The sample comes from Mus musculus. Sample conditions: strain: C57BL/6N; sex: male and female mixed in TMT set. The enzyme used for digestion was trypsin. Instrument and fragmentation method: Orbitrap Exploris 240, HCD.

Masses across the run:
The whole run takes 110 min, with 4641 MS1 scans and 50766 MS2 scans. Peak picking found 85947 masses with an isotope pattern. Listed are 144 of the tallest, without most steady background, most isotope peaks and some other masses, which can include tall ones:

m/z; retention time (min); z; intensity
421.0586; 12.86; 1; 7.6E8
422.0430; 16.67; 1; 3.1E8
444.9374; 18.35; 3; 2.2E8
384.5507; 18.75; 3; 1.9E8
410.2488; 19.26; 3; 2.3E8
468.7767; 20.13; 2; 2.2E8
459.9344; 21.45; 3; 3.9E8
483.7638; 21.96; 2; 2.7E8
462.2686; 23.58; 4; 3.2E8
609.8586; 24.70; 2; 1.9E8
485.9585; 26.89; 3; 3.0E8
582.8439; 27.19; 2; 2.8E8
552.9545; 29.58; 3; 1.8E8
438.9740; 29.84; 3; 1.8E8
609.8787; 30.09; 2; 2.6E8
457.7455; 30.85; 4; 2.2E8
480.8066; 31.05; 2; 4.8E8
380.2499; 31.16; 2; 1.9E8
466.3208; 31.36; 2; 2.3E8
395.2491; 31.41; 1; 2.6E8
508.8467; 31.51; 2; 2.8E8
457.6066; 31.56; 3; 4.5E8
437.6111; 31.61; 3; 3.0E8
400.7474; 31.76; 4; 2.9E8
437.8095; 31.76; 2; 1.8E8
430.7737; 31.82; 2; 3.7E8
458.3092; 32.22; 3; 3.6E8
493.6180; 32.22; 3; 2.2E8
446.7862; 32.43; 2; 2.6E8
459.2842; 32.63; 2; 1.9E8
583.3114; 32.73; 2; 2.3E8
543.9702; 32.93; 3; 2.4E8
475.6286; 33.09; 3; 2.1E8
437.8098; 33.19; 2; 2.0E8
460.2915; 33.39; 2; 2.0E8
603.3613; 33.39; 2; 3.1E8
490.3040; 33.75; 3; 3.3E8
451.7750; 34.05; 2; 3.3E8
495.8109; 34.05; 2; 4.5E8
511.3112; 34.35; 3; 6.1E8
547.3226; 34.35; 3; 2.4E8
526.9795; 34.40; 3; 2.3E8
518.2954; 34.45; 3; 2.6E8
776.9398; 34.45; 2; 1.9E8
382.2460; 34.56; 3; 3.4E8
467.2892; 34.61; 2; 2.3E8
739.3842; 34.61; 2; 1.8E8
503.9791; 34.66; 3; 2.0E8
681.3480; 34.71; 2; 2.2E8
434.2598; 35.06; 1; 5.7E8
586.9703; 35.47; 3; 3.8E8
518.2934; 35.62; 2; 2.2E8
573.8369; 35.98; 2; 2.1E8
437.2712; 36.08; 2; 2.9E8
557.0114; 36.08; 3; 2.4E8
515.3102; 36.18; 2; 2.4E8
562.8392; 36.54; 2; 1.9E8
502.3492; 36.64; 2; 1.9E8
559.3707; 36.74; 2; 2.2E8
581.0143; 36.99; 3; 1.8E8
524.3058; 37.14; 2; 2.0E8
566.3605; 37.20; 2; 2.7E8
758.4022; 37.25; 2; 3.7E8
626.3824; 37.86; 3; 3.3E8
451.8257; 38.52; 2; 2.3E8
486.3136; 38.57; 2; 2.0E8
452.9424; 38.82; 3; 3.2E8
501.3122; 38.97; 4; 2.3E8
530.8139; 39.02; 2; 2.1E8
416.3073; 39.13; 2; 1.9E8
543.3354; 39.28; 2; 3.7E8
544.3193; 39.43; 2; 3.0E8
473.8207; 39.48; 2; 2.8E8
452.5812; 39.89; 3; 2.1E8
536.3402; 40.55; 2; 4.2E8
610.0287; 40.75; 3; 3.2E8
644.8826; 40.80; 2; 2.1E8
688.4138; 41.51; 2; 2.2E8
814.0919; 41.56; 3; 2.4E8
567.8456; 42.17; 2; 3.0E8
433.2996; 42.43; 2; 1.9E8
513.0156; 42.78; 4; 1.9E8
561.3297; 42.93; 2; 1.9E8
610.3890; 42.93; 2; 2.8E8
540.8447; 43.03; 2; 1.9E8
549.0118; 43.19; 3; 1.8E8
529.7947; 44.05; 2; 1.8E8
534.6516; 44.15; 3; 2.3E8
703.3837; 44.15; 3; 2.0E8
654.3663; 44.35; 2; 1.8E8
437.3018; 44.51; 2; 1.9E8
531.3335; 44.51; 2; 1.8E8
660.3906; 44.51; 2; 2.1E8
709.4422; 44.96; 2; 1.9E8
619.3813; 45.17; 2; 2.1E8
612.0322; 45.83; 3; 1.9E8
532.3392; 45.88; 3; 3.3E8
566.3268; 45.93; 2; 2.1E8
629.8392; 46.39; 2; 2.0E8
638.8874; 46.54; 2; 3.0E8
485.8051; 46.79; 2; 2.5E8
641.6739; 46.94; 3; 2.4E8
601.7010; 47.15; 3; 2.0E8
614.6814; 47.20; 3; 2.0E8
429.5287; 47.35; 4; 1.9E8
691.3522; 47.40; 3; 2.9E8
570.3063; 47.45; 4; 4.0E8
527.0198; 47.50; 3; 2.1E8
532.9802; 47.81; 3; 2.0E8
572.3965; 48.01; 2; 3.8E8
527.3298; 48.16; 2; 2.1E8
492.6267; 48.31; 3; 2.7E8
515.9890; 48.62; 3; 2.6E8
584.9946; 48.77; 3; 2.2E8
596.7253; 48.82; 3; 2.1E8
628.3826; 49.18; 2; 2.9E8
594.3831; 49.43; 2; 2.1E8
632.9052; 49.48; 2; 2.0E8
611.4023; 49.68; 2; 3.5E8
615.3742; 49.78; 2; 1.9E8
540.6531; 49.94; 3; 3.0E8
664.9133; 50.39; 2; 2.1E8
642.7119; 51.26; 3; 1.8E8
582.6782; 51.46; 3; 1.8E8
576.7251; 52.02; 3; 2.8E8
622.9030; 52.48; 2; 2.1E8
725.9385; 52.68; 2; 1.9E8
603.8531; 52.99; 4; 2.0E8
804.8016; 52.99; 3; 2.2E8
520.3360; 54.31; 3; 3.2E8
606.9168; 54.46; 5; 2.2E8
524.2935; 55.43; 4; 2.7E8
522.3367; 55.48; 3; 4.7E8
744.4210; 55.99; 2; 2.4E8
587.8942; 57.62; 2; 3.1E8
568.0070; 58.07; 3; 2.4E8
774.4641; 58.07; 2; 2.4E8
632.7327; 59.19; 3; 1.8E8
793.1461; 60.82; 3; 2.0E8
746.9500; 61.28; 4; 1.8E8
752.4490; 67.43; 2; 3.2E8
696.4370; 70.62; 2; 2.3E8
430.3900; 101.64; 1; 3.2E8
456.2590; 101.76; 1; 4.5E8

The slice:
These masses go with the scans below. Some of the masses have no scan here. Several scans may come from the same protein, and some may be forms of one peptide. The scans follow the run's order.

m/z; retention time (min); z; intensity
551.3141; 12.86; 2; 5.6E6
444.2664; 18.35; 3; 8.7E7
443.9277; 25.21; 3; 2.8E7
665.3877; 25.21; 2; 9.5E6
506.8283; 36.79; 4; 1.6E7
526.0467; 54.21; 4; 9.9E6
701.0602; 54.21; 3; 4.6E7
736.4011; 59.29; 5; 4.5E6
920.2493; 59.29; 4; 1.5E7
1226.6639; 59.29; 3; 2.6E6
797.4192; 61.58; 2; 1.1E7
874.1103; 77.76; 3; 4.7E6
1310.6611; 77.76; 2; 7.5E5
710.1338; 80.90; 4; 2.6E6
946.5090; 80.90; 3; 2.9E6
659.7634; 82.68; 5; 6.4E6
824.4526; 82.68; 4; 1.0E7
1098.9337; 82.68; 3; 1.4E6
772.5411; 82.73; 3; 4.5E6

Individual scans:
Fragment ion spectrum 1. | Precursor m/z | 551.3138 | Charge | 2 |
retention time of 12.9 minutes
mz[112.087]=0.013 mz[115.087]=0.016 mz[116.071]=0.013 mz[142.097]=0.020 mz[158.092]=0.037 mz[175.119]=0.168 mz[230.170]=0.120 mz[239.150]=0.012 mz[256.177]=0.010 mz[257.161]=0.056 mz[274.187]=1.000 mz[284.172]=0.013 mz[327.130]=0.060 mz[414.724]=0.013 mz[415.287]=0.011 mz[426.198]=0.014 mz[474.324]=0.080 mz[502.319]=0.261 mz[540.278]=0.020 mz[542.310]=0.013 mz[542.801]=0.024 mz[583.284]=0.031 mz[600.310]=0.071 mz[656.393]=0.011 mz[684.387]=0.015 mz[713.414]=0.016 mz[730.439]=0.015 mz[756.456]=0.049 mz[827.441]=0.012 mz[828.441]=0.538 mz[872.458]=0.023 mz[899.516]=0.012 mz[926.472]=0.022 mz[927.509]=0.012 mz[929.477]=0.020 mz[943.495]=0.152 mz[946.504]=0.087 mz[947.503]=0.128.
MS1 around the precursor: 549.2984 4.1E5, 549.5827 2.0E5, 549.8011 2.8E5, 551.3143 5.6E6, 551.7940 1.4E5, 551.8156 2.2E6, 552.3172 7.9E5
ID: SGK[TMT6plex]PGGDVR - 98%
From: Succinyl-CoA:3-ketoacid coenzyme A transferase 1, mitochondrial (Oxct1, Q9D0K2)
Identified fragments: 112.087 is immonium R-NH3, 158.092 is y1-NH3, 175.119 is y1, 230.170 is tag ion, 256.177 is y2-H2O, 257.161 is y2-NH3, 274.187 is y2, 327.130 is int(PGGD), 414.724 is b7++, 415.287 is int(GK[TMT6plex]), 426.198 is int(PGGDV), 474.324 is a3, 502.319 is b3, 542.310 is precursor-H2O++, 542.801 is precursor-NH3++, 583.284 is y6-NH3, 600.310 is y6, 656.393 is b5, 713.414 is b6, 828.441 is b7, 899.516 is a8, 927.509 is b8

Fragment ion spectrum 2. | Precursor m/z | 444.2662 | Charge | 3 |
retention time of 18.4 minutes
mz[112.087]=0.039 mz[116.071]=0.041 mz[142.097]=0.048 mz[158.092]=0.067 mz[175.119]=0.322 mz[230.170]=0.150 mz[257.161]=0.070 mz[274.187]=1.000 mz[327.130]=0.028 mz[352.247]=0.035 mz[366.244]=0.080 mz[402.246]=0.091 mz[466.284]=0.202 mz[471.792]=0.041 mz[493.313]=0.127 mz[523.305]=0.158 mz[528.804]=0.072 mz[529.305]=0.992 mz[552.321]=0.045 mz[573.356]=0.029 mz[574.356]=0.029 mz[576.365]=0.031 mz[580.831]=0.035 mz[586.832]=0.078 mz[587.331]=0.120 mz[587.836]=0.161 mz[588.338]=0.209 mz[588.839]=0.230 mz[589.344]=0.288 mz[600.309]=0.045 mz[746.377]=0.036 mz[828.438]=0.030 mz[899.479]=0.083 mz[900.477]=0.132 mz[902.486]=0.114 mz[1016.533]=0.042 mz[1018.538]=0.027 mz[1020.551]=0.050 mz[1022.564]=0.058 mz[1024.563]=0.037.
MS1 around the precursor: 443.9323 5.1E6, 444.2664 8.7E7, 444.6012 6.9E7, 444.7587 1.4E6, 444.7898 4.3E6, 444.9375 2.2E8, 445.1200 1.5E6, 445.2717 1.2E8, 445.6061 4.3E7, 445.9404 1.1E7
Against scan 1, the neutral mass is about 229.16 Da heavier. Recurring here: scan 1's y1, y2 and y6. Moved by the same mass, divided by the ion's charge: scan 1's b7++ to 529.305.
ID: [TMT6plex]-SGK[TMT6plex]PGGDVR - 99%
From: Succinyl-CoA:3-ketoacid coenzyme A transferase 1, mitochondrial (Oxct1, Q9D0K2)
Identified fragments: 112.087 is immonium R-NH3, 158.092 is y1-NH3, 175.119 is y1, 230.170 is tag ion, 257.161 is y2-NH3, 274.187 is y2, 327.130 is int(PGGD), 366.244 is b3++, 471.792 is b6++, 529.305 is b7++, 600.309 is y6

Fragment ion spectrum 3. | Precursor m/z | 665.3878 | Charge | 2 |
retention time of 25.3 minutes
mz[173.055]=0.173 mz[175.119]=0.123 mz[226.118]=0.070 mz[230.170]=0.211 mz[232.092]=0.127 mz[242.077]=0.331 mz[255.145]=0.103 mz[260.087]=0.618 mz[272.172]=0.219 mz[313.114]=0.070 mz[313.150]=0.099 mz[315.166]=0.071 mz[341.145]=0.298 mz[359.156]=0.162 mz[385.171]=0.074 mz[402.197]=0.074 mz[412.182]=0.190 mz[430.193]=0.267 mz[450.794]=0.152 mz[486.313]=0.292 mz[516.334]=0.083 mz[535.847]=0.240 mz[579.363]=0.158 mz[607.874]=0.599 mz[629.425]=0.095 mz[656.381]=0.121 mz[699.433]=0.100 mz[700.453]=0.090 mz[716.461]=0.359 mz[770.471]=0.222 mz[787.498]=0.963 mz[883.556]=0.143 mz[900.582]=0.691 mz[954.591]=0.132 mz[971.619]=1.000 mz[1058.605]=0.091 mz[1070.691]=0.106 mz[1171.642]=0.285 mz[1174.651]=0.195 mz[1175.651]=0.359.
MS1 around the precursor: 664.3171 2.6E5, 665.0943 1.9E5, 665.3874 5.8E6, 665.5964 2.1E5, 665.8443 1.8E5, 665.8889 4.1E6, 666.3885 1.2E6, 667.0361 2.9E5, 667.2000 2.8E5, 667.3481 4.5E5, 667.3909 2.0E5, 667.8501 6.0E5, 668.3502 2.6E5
ID: DGSVAIASK[TMT6plex]PR - 99%
From: Succinyl-CoA:3-ketoacid coenzyme A transferase 1, mitochondrial (Oxct1, Q9D0K2)
Identified fragments: 173.055 is b2, 175.119 is y1, 230.170 is tag ion, 232.092 is a3, 242.077 is b3-H2O, 255.145 is y2-NH3, 260.087 is b3, 272.172 is y2, 315.166 is int(GSVA), 341.145 is b4-H2O, 359.156 is b4, 402.197 is a5, 412.182 is b5-H2O, 430.193 is b5, 450.794 is y6++, 486.313 is y7++, 516.334 is int(ASK[TMT6plex]), 535.847 is y8++, 579.363 is y9++, 607.874 is y10++, 629.425 is y3, 656.381 is precursor-H2O++, 699.433 is y4-NH3, 716.461 is y4, 770.471 is y5-NH3, 787.498 is y5, 883.556 is y6-NH3, 900.582 is y6, 954.591 is y7-NH3, 971.619 is y7, 1058.605 is b9, 1070.691 is y8

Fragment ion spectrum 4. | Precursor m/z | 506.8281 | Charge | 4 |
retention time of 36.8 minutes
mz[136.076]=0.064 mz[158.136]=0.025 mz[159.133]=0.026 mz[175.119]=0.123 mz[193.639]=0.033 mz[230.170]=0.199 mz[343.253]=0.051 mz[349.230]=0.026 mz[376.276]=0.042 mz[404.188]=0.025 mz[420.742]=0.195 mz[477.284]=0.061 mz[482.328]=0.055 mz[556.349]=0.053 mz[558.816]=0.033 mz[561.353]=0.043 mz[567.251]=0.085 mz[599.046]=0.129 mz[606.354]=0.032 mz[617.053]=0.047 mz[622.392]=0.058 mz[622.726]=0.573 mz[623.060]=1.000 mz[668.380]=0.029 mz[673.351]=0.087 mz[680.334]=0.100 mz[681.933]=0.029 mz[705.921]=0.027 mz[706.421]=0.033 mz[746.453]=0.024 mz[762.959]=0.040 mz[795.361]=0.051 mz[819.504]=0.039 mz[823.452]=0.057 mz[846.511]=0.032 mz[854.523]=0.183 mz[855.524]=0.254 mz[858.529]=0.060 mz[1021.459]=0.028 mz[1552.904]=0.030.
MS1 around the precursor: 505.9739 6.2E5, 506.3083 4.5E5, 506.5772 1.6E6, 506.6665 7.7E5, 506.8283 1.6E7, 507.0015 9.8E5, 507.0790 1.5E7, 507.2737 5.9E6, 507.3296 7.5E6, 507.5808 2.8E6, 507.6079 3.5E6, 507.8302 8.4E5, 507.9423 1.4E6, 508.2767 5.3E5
ID: [TMT6plex]-LIK[TMT6plex]GEK[TMT6plex]YEK[TMT6plex] - 90%
From: Succinyl-CoA:3-ketoacid coenzyme A transferase 1, mitochondrial (Oxct1, Q9D0K2)
Identified fragments: 136.076 is immonium Y, 230.170 is tag ion, 343.253 is b1, 376.276 is y1, 561.353 is y8+++, 606.354 is y6++, 668.380 is y3
Probable co-eluting peptide: [TMT6plex]-RLPEDLYNDR (3+, m/z 507.27): 175.119 is y1, 404.188 is y3, 567.251 is y4, 680.334 is y5, 795.361 is y6, 1021.459 is y8

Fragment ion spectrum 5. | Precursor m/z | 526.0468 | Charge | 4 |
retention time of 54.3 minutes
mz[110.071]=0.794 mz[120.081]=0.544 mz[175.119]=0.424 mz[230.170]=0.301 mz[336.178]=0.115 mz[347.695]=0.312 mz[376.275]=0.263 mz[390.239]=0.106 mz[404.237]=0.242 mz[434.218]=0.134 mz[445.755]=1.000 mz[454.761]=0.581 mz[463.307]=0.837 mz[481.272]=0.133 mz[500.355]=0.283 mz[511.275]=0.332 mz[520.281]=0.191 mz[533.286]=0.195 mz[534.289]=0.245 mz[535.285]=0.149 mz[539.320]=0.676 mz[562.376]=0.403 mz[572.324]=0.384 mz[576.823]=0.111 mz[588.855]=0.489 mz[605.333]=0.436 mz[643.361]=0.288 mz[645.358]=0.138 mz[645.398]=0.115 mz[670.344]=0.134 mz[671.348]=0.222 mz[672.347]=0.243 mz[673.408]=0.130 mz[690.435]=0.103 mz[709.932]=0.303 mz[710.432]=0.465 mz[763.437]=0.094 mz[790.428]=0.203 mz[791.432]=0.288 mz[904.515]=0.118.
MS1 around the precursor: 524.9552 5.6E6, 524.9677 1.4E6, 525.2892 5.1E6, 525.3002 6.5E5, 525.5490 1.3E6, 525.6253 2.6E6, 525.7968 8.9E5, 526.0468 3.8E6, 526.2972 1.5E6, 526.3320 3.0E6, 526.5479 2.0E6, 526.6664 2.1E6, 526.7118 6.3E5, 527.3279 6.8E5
ID: [TMT6plex]-GGHVNLTMLGAMQVSK[TMT6plex] - 99%
From: Succinyl-CoA:3-ketoacid coenzyme A transferase 1, mitochondrial (Oxct1, Q9D0K2)
Identified fragments: 110.071 is immonium H, 230.170 is tag ion, 347.695 is b5++, 376.275 is y1, 404.237 is b6++, 445.755 is b7-H2O++, 454.761 is b7++, 463.307 is y2, 481.272 is b3, 511.275 is b8-H2O++, 520.281 is b8++, 562.376 is y3, 576.823 is b9++, 605.333 is b10++, 673.408 is y4-NH3, 690.435 is y4
Probable co-eluting peptide: [TMT6plex]-INDAFLHVMQR (3+, m/z 524.96): 175.119 is y1, 434.218 is y3, 533.286 is y4, 572.324 is b3, 643.361 is b4, 670.344 is y5, 790.428 is b5

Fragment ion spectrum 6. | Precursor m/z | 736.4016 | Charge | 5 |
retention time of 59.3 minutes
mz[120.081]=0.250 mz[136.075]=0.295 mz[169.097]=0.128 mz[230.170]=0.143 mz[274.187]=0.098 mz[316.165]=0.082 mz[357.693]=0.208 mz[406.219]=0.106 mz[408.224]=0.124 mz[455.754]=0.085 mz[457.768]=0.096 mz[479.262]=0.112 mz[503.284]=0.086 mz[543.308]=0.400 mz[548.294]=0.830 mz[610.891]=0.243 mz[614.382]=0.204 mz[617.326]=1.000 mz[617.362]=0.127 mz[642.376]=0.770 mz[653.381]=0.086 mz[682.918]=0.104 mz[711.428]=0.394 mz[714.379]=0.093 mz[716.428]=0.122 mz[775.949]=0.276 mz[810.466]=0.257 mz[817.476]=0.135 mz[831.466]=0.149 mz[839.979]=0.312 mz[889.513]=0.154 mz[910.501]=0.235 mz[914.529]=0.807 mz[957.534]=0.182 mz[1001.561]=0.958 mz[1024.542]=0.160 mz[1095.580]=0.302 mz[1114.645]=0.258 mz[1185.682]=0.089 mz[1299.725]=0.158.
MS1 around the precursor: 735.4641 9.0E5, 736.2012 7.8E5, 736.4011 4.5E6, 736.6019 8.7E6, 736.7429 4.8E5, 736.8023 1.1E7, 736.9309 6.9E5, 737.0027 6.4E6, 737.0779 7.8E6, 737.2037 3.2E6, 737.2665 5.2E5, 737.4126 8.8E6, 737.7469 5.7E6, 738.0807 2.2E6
ID: [TMT6plex]-AGGAGVPAFYTSTGYGTLVQEGGSPIK[TMT6plex]YNK[TMT6plex] - 90%
From: Succinyl-CoA:3-ketoacid coenzyme A transferase 1, mitochondrial (Oxct1, Q9D0K2)
Identified fragments: 120.081 is immonium F, 136.075 is immonium Y, 230.170 is tag ion, 316.165 is int(PAF), 543.308 is b5, 610.891 is y6++, 614.382 is a6, 642.376 is b6, 653.381 is y3, 682.918 is y8++, 711.428 is y9++, 775.949 is y10++, 810.466 is b8, 831.466 is y11-NH3++, 839.979 is y11++, 889.513 is y12++, 957.534 is b9
Probable co-eluting peptide: [TMT6plex]-LC[Carbamidomethyl]NPPVNAISPTVITEVR (3+, m/z 737.08): 274.187 is y2, 503.284 is b2, 617.326 is b3, 617.362 is y5, 714.379 is b4, 716.428 is y6, 817.476 is y7, 910.501 is b6, 914.529 is y8, 1001.561 is y9, 1024.542 is b7, 1095.580 is b8, 1114.645 is y10, 1185.682 is y11, 1299.725 is y12

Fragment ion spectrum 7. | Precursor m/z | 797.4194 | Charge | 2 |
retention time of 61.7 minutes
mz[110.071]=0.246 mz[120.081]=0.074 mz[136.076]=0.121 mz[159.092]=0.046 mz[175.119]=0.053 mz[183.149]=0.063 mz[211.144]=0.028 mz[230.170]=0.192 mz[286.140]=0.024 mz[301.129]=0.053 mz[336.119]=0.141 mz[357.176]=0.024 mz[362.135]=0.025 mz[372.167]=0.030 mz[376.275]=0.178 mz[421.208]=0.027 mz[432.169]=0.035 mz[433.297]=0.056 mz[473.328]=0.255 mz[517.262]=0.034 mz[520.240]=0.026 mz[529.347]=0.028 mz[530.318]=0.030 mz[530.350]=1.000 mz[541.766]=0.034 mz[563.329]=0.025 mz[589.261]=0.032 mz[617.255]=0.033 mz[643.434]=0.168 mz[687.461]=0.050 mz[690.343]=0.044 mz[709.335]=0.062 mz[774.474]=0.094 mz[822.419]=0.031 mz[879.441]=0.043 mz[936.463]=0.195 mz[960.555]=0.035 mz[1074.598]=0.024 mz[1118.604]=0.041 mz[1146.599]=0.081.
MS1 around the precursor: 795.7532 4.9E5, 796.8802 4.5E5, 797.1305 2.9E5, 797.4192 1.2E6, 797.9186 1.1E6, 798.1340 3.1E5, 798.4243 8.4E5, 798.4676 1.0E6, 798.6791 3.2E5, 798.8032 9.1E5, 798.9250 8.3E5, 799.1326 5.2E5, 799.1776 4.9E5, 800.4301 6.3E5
ID: YGDLANWMIPGK[TMT6plex] - 99%
From: Succinyl-CoA:3-ketoacid coenzyme A transferase 1, mitochondrial (Oxct1, Q9D0K2)
Identified fragments: 136.076 is immonium Y, 159.092 is immonium W, 183.149 is int(IP-CO), 211.144 is int(IP), 230.170 is tag ion, 286.140 is int(GDL), 301.129 is int(NW), 336.119 is b3, 357.176 is int(GDLA), 372.167 is int(ANW), 376.275 is y1, 432.169 is int(NWM), 433.297 is y2, 520.240 is b5, 530.350 is y3, 617.255 is b6-NH3, 643.434 is y4, 774.474 is y5, 960.555 is y6, 1074.598 is y7

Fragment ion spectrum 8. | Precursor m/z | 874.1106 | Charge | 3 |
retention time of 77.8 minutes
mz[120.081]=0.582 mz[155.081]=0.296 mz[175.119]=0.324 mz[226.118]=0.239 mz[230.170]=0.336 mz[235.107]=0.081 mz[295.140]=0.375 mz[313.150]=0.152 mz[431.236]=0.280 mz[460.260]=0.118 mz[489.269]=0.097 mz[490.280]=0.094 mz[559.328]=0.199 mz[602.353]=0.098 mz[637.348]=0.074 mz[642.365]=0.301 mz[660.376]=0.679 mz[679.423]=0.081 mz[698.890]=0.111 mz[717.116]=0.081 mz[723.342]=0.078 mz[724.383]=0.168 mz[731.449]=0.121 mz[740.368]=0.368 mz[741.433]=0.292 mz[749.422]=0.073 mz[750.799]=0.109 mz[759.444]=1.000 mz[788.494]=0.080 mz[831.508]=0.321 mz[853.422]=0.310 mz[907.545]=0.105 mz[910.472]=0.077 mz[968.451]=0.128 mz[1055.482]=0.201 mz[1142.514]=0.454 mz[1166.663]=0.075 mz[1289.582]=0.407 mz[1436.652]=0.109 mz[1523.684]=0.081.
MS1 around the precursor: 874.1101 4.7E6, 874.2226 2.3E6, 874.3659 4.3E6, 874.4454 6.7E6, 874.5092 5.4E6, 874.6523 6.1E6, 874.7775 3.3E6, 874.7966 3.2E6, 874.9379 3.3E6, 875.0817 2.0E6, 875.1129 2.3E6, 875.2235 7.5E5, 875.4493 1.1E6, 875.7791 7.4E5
ID: [TMT6plex]-ETVTVLPGASFFSSDESFAMIR - 99%
From: Succinyl-CoA:3-ketoacid coenzyme A transferase 1, mitochondrial (Oxct1, Q9D0K2)
Identified fragments: 120.081 is immonium F, 155.081 is int(PG), 175.119 is y1, 226.118 is int(PGA), 230.170 is tag ion, 235.107 is int(SF), 313.150 is int(PGAS), 460.260 is b2, 490.280 is y4, 559.328 is b3, 637.348 is y5, 642.365 is b4-H2O, 660.376 is b4, 724.383 is y6, 731.449 is a5, 741.433 is b5-H2O, 759.444 is b5, 853.422 is y7, 968.451 is y8, 1055.482 is y9, 1142.514 is y10, 1166.663 is b10-H2O, 1289.582 is y11, 1436.652 is y12, 1523.684 is y13

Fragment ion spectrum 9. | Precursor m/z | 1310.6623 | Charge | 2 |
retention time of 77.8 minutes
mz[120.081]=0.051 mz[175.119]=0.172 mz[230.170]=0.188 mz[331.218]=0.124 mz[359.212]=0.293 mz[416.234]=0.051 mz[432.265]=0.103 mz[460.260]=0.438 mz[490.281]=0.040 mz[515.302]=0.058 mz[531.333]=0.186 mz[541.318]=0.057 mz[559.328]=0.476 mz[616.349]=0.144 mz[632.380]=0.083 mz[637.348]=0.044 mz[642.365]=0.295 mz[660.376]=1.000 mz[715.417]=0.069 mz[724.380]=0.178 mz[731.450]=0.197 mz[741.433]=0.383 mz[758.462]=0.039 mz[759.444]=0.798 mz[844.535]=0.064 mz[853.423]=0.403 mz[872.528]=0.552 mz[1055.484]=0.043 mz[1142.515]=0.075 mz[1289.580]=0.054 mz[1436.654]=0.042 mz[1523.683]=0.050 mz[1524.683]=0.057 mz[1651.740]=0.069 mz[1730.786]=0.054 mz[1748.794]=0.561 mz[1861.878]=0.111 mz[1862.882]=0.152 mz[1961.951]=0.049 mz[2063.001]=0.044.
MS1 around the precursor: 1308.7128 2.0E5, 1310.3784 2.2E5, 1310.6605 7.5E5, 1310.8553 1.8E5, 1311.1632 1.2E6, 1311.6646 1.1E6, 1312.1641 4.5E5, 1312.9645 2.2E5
Same neutral mass as scan 8, at another charge and at about the same time. The peaks in common include that scan's y5, y6, y7, y9, y10, y11, y12 and y13.
ID: [TMT6plex]-ETVTVLPGASFFSSDESFAMIR - 99%
From: Succinyl-CoA:3-ketoacid coenzyme A transferase 1, mitochondrial (Oxct1, Q9D0K2)
Identified fragments: 120.081 is immonium F, 175.119 is y1, 230.170 is tag ion, 331.218 is a1, 359.212 is b1, 432.265 is a2, 460.260 is b2, 490.281 is y4, 531.333 is a3, 541.318 is b3-H2O, 559.328 is b3, 632.380 is a4, 637.348 is y5, 642.365 is b4-H2O, 660.376 is b4, 724.380 is y6, 731.450 is a5, 741.433 is b5-H2O, 759.444 is b5, 844.535 is a6, 853.423 is y7, 872.528 is b6, 1055.484 is y9, 1142.515 is y10, 1289.580 is y11, 1436.654 is y12, 1523.683 is y13, 1524.683 is y13 13C, 1651.740 is y15, 1730.786 is y16-H2O, 1748.794 is y16, 1861.878 is y17, 1862.882 is y17 13C

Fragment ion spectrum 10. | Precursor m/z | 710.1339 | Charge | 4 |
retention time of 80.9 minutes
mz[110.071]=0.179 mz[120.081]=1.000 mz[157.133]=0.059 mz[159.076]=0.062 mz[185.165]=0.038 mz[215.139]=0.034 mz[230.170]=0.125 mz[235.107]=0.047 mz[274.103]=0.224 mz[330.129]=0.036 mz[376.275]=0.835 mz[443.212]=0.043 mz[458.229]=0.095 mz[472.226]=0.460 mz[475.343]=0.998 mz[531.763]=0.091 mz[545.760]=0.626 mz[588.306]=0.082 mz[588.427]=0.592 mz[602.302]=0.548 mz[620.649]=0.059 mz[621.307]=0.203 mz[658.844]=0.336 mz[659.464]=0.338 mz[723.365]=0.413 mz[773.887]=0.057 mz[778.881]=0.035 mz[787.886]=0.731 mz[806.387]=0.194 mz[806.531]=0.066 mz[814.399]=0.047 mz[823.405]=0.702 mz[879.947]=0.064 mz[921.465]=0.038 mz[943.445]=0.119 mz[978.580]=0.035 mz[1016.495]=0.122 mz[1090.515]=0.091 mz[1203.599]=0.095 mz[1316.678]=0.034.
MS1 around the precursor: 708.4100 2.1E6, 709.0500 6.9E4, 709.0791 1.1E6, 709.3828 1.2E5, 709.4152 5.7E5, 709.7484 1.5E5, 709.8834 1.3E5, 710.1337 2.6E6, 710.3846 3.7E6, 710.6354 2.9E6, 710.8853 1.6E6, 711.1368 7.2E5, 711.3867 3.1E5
ID: [TMT6plex]-EFN[Deamidated]GQHFILEEAITGDFALVK[TMT6plex] - 95%
From: Succinyl-CoA:3-ketoacid coenzyme A transferase 1, mitochondrial (Oxct1, Q9D0K2)
Identified fragments: 110.071 is immonium H, 120.081 is immonium F, 159.076 is int(TG), 215.139 is int(IT), 230.170 is tag ion, 274.103 is int(TGD), 330.129 is int(EEA), 376.275 is y1, 443.212 is int(LEEA), 472.226 is b6++, 475.343 is y2, 545.760 is b7++, 588.427 is y3, 602.302 is b8++, 621.307 is b3, 658.844 is b9++, 659.464 is y4, 723.365 is b10++, 778.881 is b11-H2O++, 787.886 is b11++, 806.387 is b5, 806.531 is y5, 814.399 is b12-H2O++, 823.405 is b12++, 879.947 is b13++, 921.465 is b14-H2O++, 943.445 is b6, 978.580 is y7, 1016.495 is b16++, 1090.515 is b7, 1203.599 is b8, 1316.678 is b9

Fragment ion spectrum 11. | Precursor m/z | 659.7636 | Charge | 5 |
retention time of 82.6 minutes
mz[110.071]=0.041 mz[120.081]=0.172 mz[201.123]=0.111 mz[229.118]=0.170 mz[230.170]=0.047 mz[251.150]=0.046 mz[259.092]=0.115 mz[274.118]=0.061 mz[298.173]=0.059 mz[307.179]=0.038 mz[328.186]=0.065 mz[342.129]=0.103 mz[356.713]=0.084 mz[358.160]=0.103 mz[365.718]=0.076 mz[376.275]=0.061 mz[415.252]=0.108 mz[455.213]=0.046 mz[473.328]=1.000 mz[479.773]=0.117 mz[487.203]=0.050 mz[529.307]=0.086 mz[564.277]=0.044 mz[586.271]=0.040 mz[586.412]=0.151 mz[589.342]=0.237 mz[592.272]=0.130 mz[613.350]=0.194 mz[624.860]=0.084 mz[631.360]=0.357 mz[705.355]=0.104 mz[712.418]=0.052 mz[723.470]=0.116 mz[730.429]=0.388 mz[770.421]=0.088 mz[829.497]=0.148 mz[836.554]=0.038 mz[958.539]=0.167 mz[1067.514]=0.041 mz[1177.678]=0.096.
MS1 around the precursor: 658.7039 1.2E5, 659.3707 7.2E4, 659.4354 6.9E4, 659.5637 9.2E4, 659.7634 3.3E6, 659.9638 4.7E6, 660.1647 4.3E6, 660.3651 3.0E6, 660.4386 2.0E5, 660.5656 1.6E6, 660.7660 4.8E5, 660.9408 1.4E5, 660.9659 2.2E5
ID: [TMT6plex]-AAGTTVVEVEEIVDIGSFAPEDIHIPK[TMT6plex] - 90%
From: Succinyl-CoA:3-ketoacid coenzyme A transferase 1, mitochondrial (Oxct1, Q9D0K2)
Identified fragments: 110.071 is immonium H, 120.081 is immonium F, 201.123 is int(TV), 229.118 is int(VE), 230.170 is tag ion, 251.150 is int(IH), 259.092 is int(EE), 328.186 is int(VVE), 342.129 is int(PED), 358.160 is int(EVE), 376.275 is y1, 455.213 is int(PEDI), 473.328 is y2, 487.203 is int(EVEE), 586.412 is y3, 589.342 is y8++, 592.272 is int(PEDIH), 613.350 is b5-H2O, 624.860 is y9++, 631.360 is b5, 705.355 is int(PEDIHI), 712.418 is b6-H2O, 723.470 is y4, 730.429 is b6, 770.421 is y12++, 829.497 is b7, 836.554 is y5, 958.539 is b8, 1177.678 is y8

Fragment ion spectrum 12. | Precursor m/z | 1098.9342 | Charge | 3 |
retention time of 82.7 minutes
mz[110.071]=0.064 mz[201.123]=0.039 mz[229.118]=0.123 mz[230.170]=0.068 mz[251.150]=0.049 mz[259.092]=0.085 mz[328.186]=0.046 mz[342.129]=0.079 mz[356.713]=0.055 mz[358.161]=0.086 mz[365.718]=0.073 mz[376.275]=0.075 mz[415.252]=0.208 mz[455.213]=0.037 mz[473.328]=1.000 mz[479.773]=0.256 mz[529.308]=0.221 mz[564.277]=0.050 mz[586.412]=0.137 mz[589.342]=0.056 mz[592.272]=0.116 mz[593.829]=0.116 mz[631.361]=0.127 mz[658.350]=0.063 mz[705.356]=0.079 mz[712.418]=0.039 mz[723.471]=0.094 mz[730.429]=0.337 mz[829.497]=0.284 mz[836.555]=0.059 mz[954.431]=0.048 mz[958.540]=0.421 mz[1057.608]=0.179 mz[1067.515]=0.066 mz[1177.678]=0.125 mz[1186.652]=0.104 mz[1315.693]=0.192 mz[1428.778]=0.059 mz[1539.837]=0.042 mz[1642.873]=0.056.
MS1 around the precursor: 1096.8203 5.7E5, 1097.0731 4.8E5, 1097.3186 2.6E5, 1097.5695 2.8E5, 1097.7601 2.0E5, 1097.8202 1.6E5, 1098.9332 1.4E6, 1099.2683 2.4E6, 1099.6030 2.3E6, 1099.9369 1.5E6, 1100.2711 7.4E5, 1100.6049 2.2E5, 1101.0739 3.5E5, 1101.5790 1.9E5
Same neutral mass as scan 11, in a different charge state and at about the same time. Recurring here: that scan's b8, y1, y2, y3, y4, y5, y8 and y8++.
ID: [TMT6plex]-AAGTTVVEVEEIVDIGSFAPEDIHIPK[TMT6plex] - 99%
From: Succinyl-CoA:3-ketoacid coenzyme A transferase 1, mitochondrial (Oxct1, Q9D0K2)
Identified fragments: 110.071 is immonium H, 201.123 is int(TV), 229.118 is int(VE), 230.170 is tag ion, 251.150 is int(IH), 259.092 is int(EE), 328.186 is int(VVE), 342.129 is int(PED), 358.161 is int(EVE), 376.275 is y1, 455.213 is int(PEDI), 473.328 is y2, 586.412 is y3, 589.342 is y8++, 592.272 is int(PEDIH), 631.361 is b5, 705.356 is int(PEDIHI), 712.418 is b6-H2O, 723.471 is y4, 730.429 is b6, 829.497 is b7, 836.555 is y5, 958.540 is b8, 1057.608 is b9, 1177.678 is y8, 1186.652 is b10, 1315.693 is b11, 1428.778 is b12, 1539.837 is y12, 1642.873 is b14

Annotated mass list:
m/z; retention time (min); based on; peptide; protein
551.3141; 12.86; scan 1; SGK[TMT6plex]PGGDVR; Oxct1
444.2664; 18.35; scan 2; [TMT6plex]-SGK[TMT6plex]PGGDVR; Oxct1
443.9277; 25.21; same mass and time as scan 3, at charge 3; DGSVAIASK[TMT6plex]PR; Oxct1
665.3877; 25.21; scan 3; DGSVAIASK[TMT6plex]PR; Oxct1
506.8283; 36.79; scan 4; [TMT6plex]-LIK[TMT6plex]GEK[TMT6plex]YEK[TMT6plex]; Oxct1
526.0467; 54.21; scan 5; [TMT6plex]-GGHVNLTMLGAMQVSK[TMT6plex]; Oxct1
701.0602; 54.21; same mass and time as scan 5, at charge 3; [TMT6plex]-GGHVNLTMLGAMQVSK[TMT6plex]; Oxct1
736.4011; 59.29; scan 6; [TMT6plex]-AGGAGVPAFYTSTGYGTLVQEGGSPIK[TMT6plex]YNK[TMT6plex]; Oxct1
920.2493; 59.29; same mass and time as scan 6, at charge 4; [TMT6plex]-AGGAGVPAFYTSTGYGTLVQEGGSPIK[TMT6plex]YNK[TMT6plex]; Oxct1
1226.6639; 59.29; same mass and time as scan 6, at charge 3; [TMT6plex]-AGGAGVPAFYTSTGYGTLVQEGGSPIK[TMT6plex]YNK[TMT6plex]; Oxct1
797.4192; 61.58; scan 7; YGDLANWMIPGK[TMT6plex]; Oxct1
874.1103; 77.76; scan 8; [TMT6plex]-ETVTVLPGASFFSSDESFAMIR; Oxct1
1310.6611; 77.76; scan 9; [TMT6plex]-ETVTVLPGASFFSSDESFAMIR; Oxct1
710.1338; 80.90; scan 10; [TMT6plex]-EFN[Deamidated]GQHFILEEAITGDFALVK[TMT6plex]; Oxct1
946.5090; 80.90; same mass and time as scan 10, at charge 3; [TMT6plex]-EFN[Deamidated]GQHFILEEAITGDFALVK[TMT6plex]; Oxct1
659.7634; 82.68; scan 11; [TMT6plex]-AAGTTVVEVEEIVDIGSFAPEDIHIPK[TMT6plex]; Oxct1
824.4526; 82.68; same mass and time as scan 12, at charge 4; [TMT6plex]-AAGTTVVEVEEIVDIGSFAPEDIHIPK[TMT6plex]; Oxct1
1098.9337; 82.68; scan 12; [TMT6plex]-AAGTTVVEVEEIVDIGSFAPEDIHIPK[TMT6plex]; Oxct1
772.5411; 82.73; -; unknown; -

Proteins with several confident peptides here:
- Scans 1, 2, 3, 4, 5, 6, 7, 8, 9, 10, 11 and 12: 9 peptides of Succinyl-CoA:3-ketoacid coenzyme A transferase 1, mitochondrial (Oxct1, Q9D0K2). These scans cover residues 147-187, 191-211, 237-263, 269-277, 294-302 and 369-418 of its 520 residues.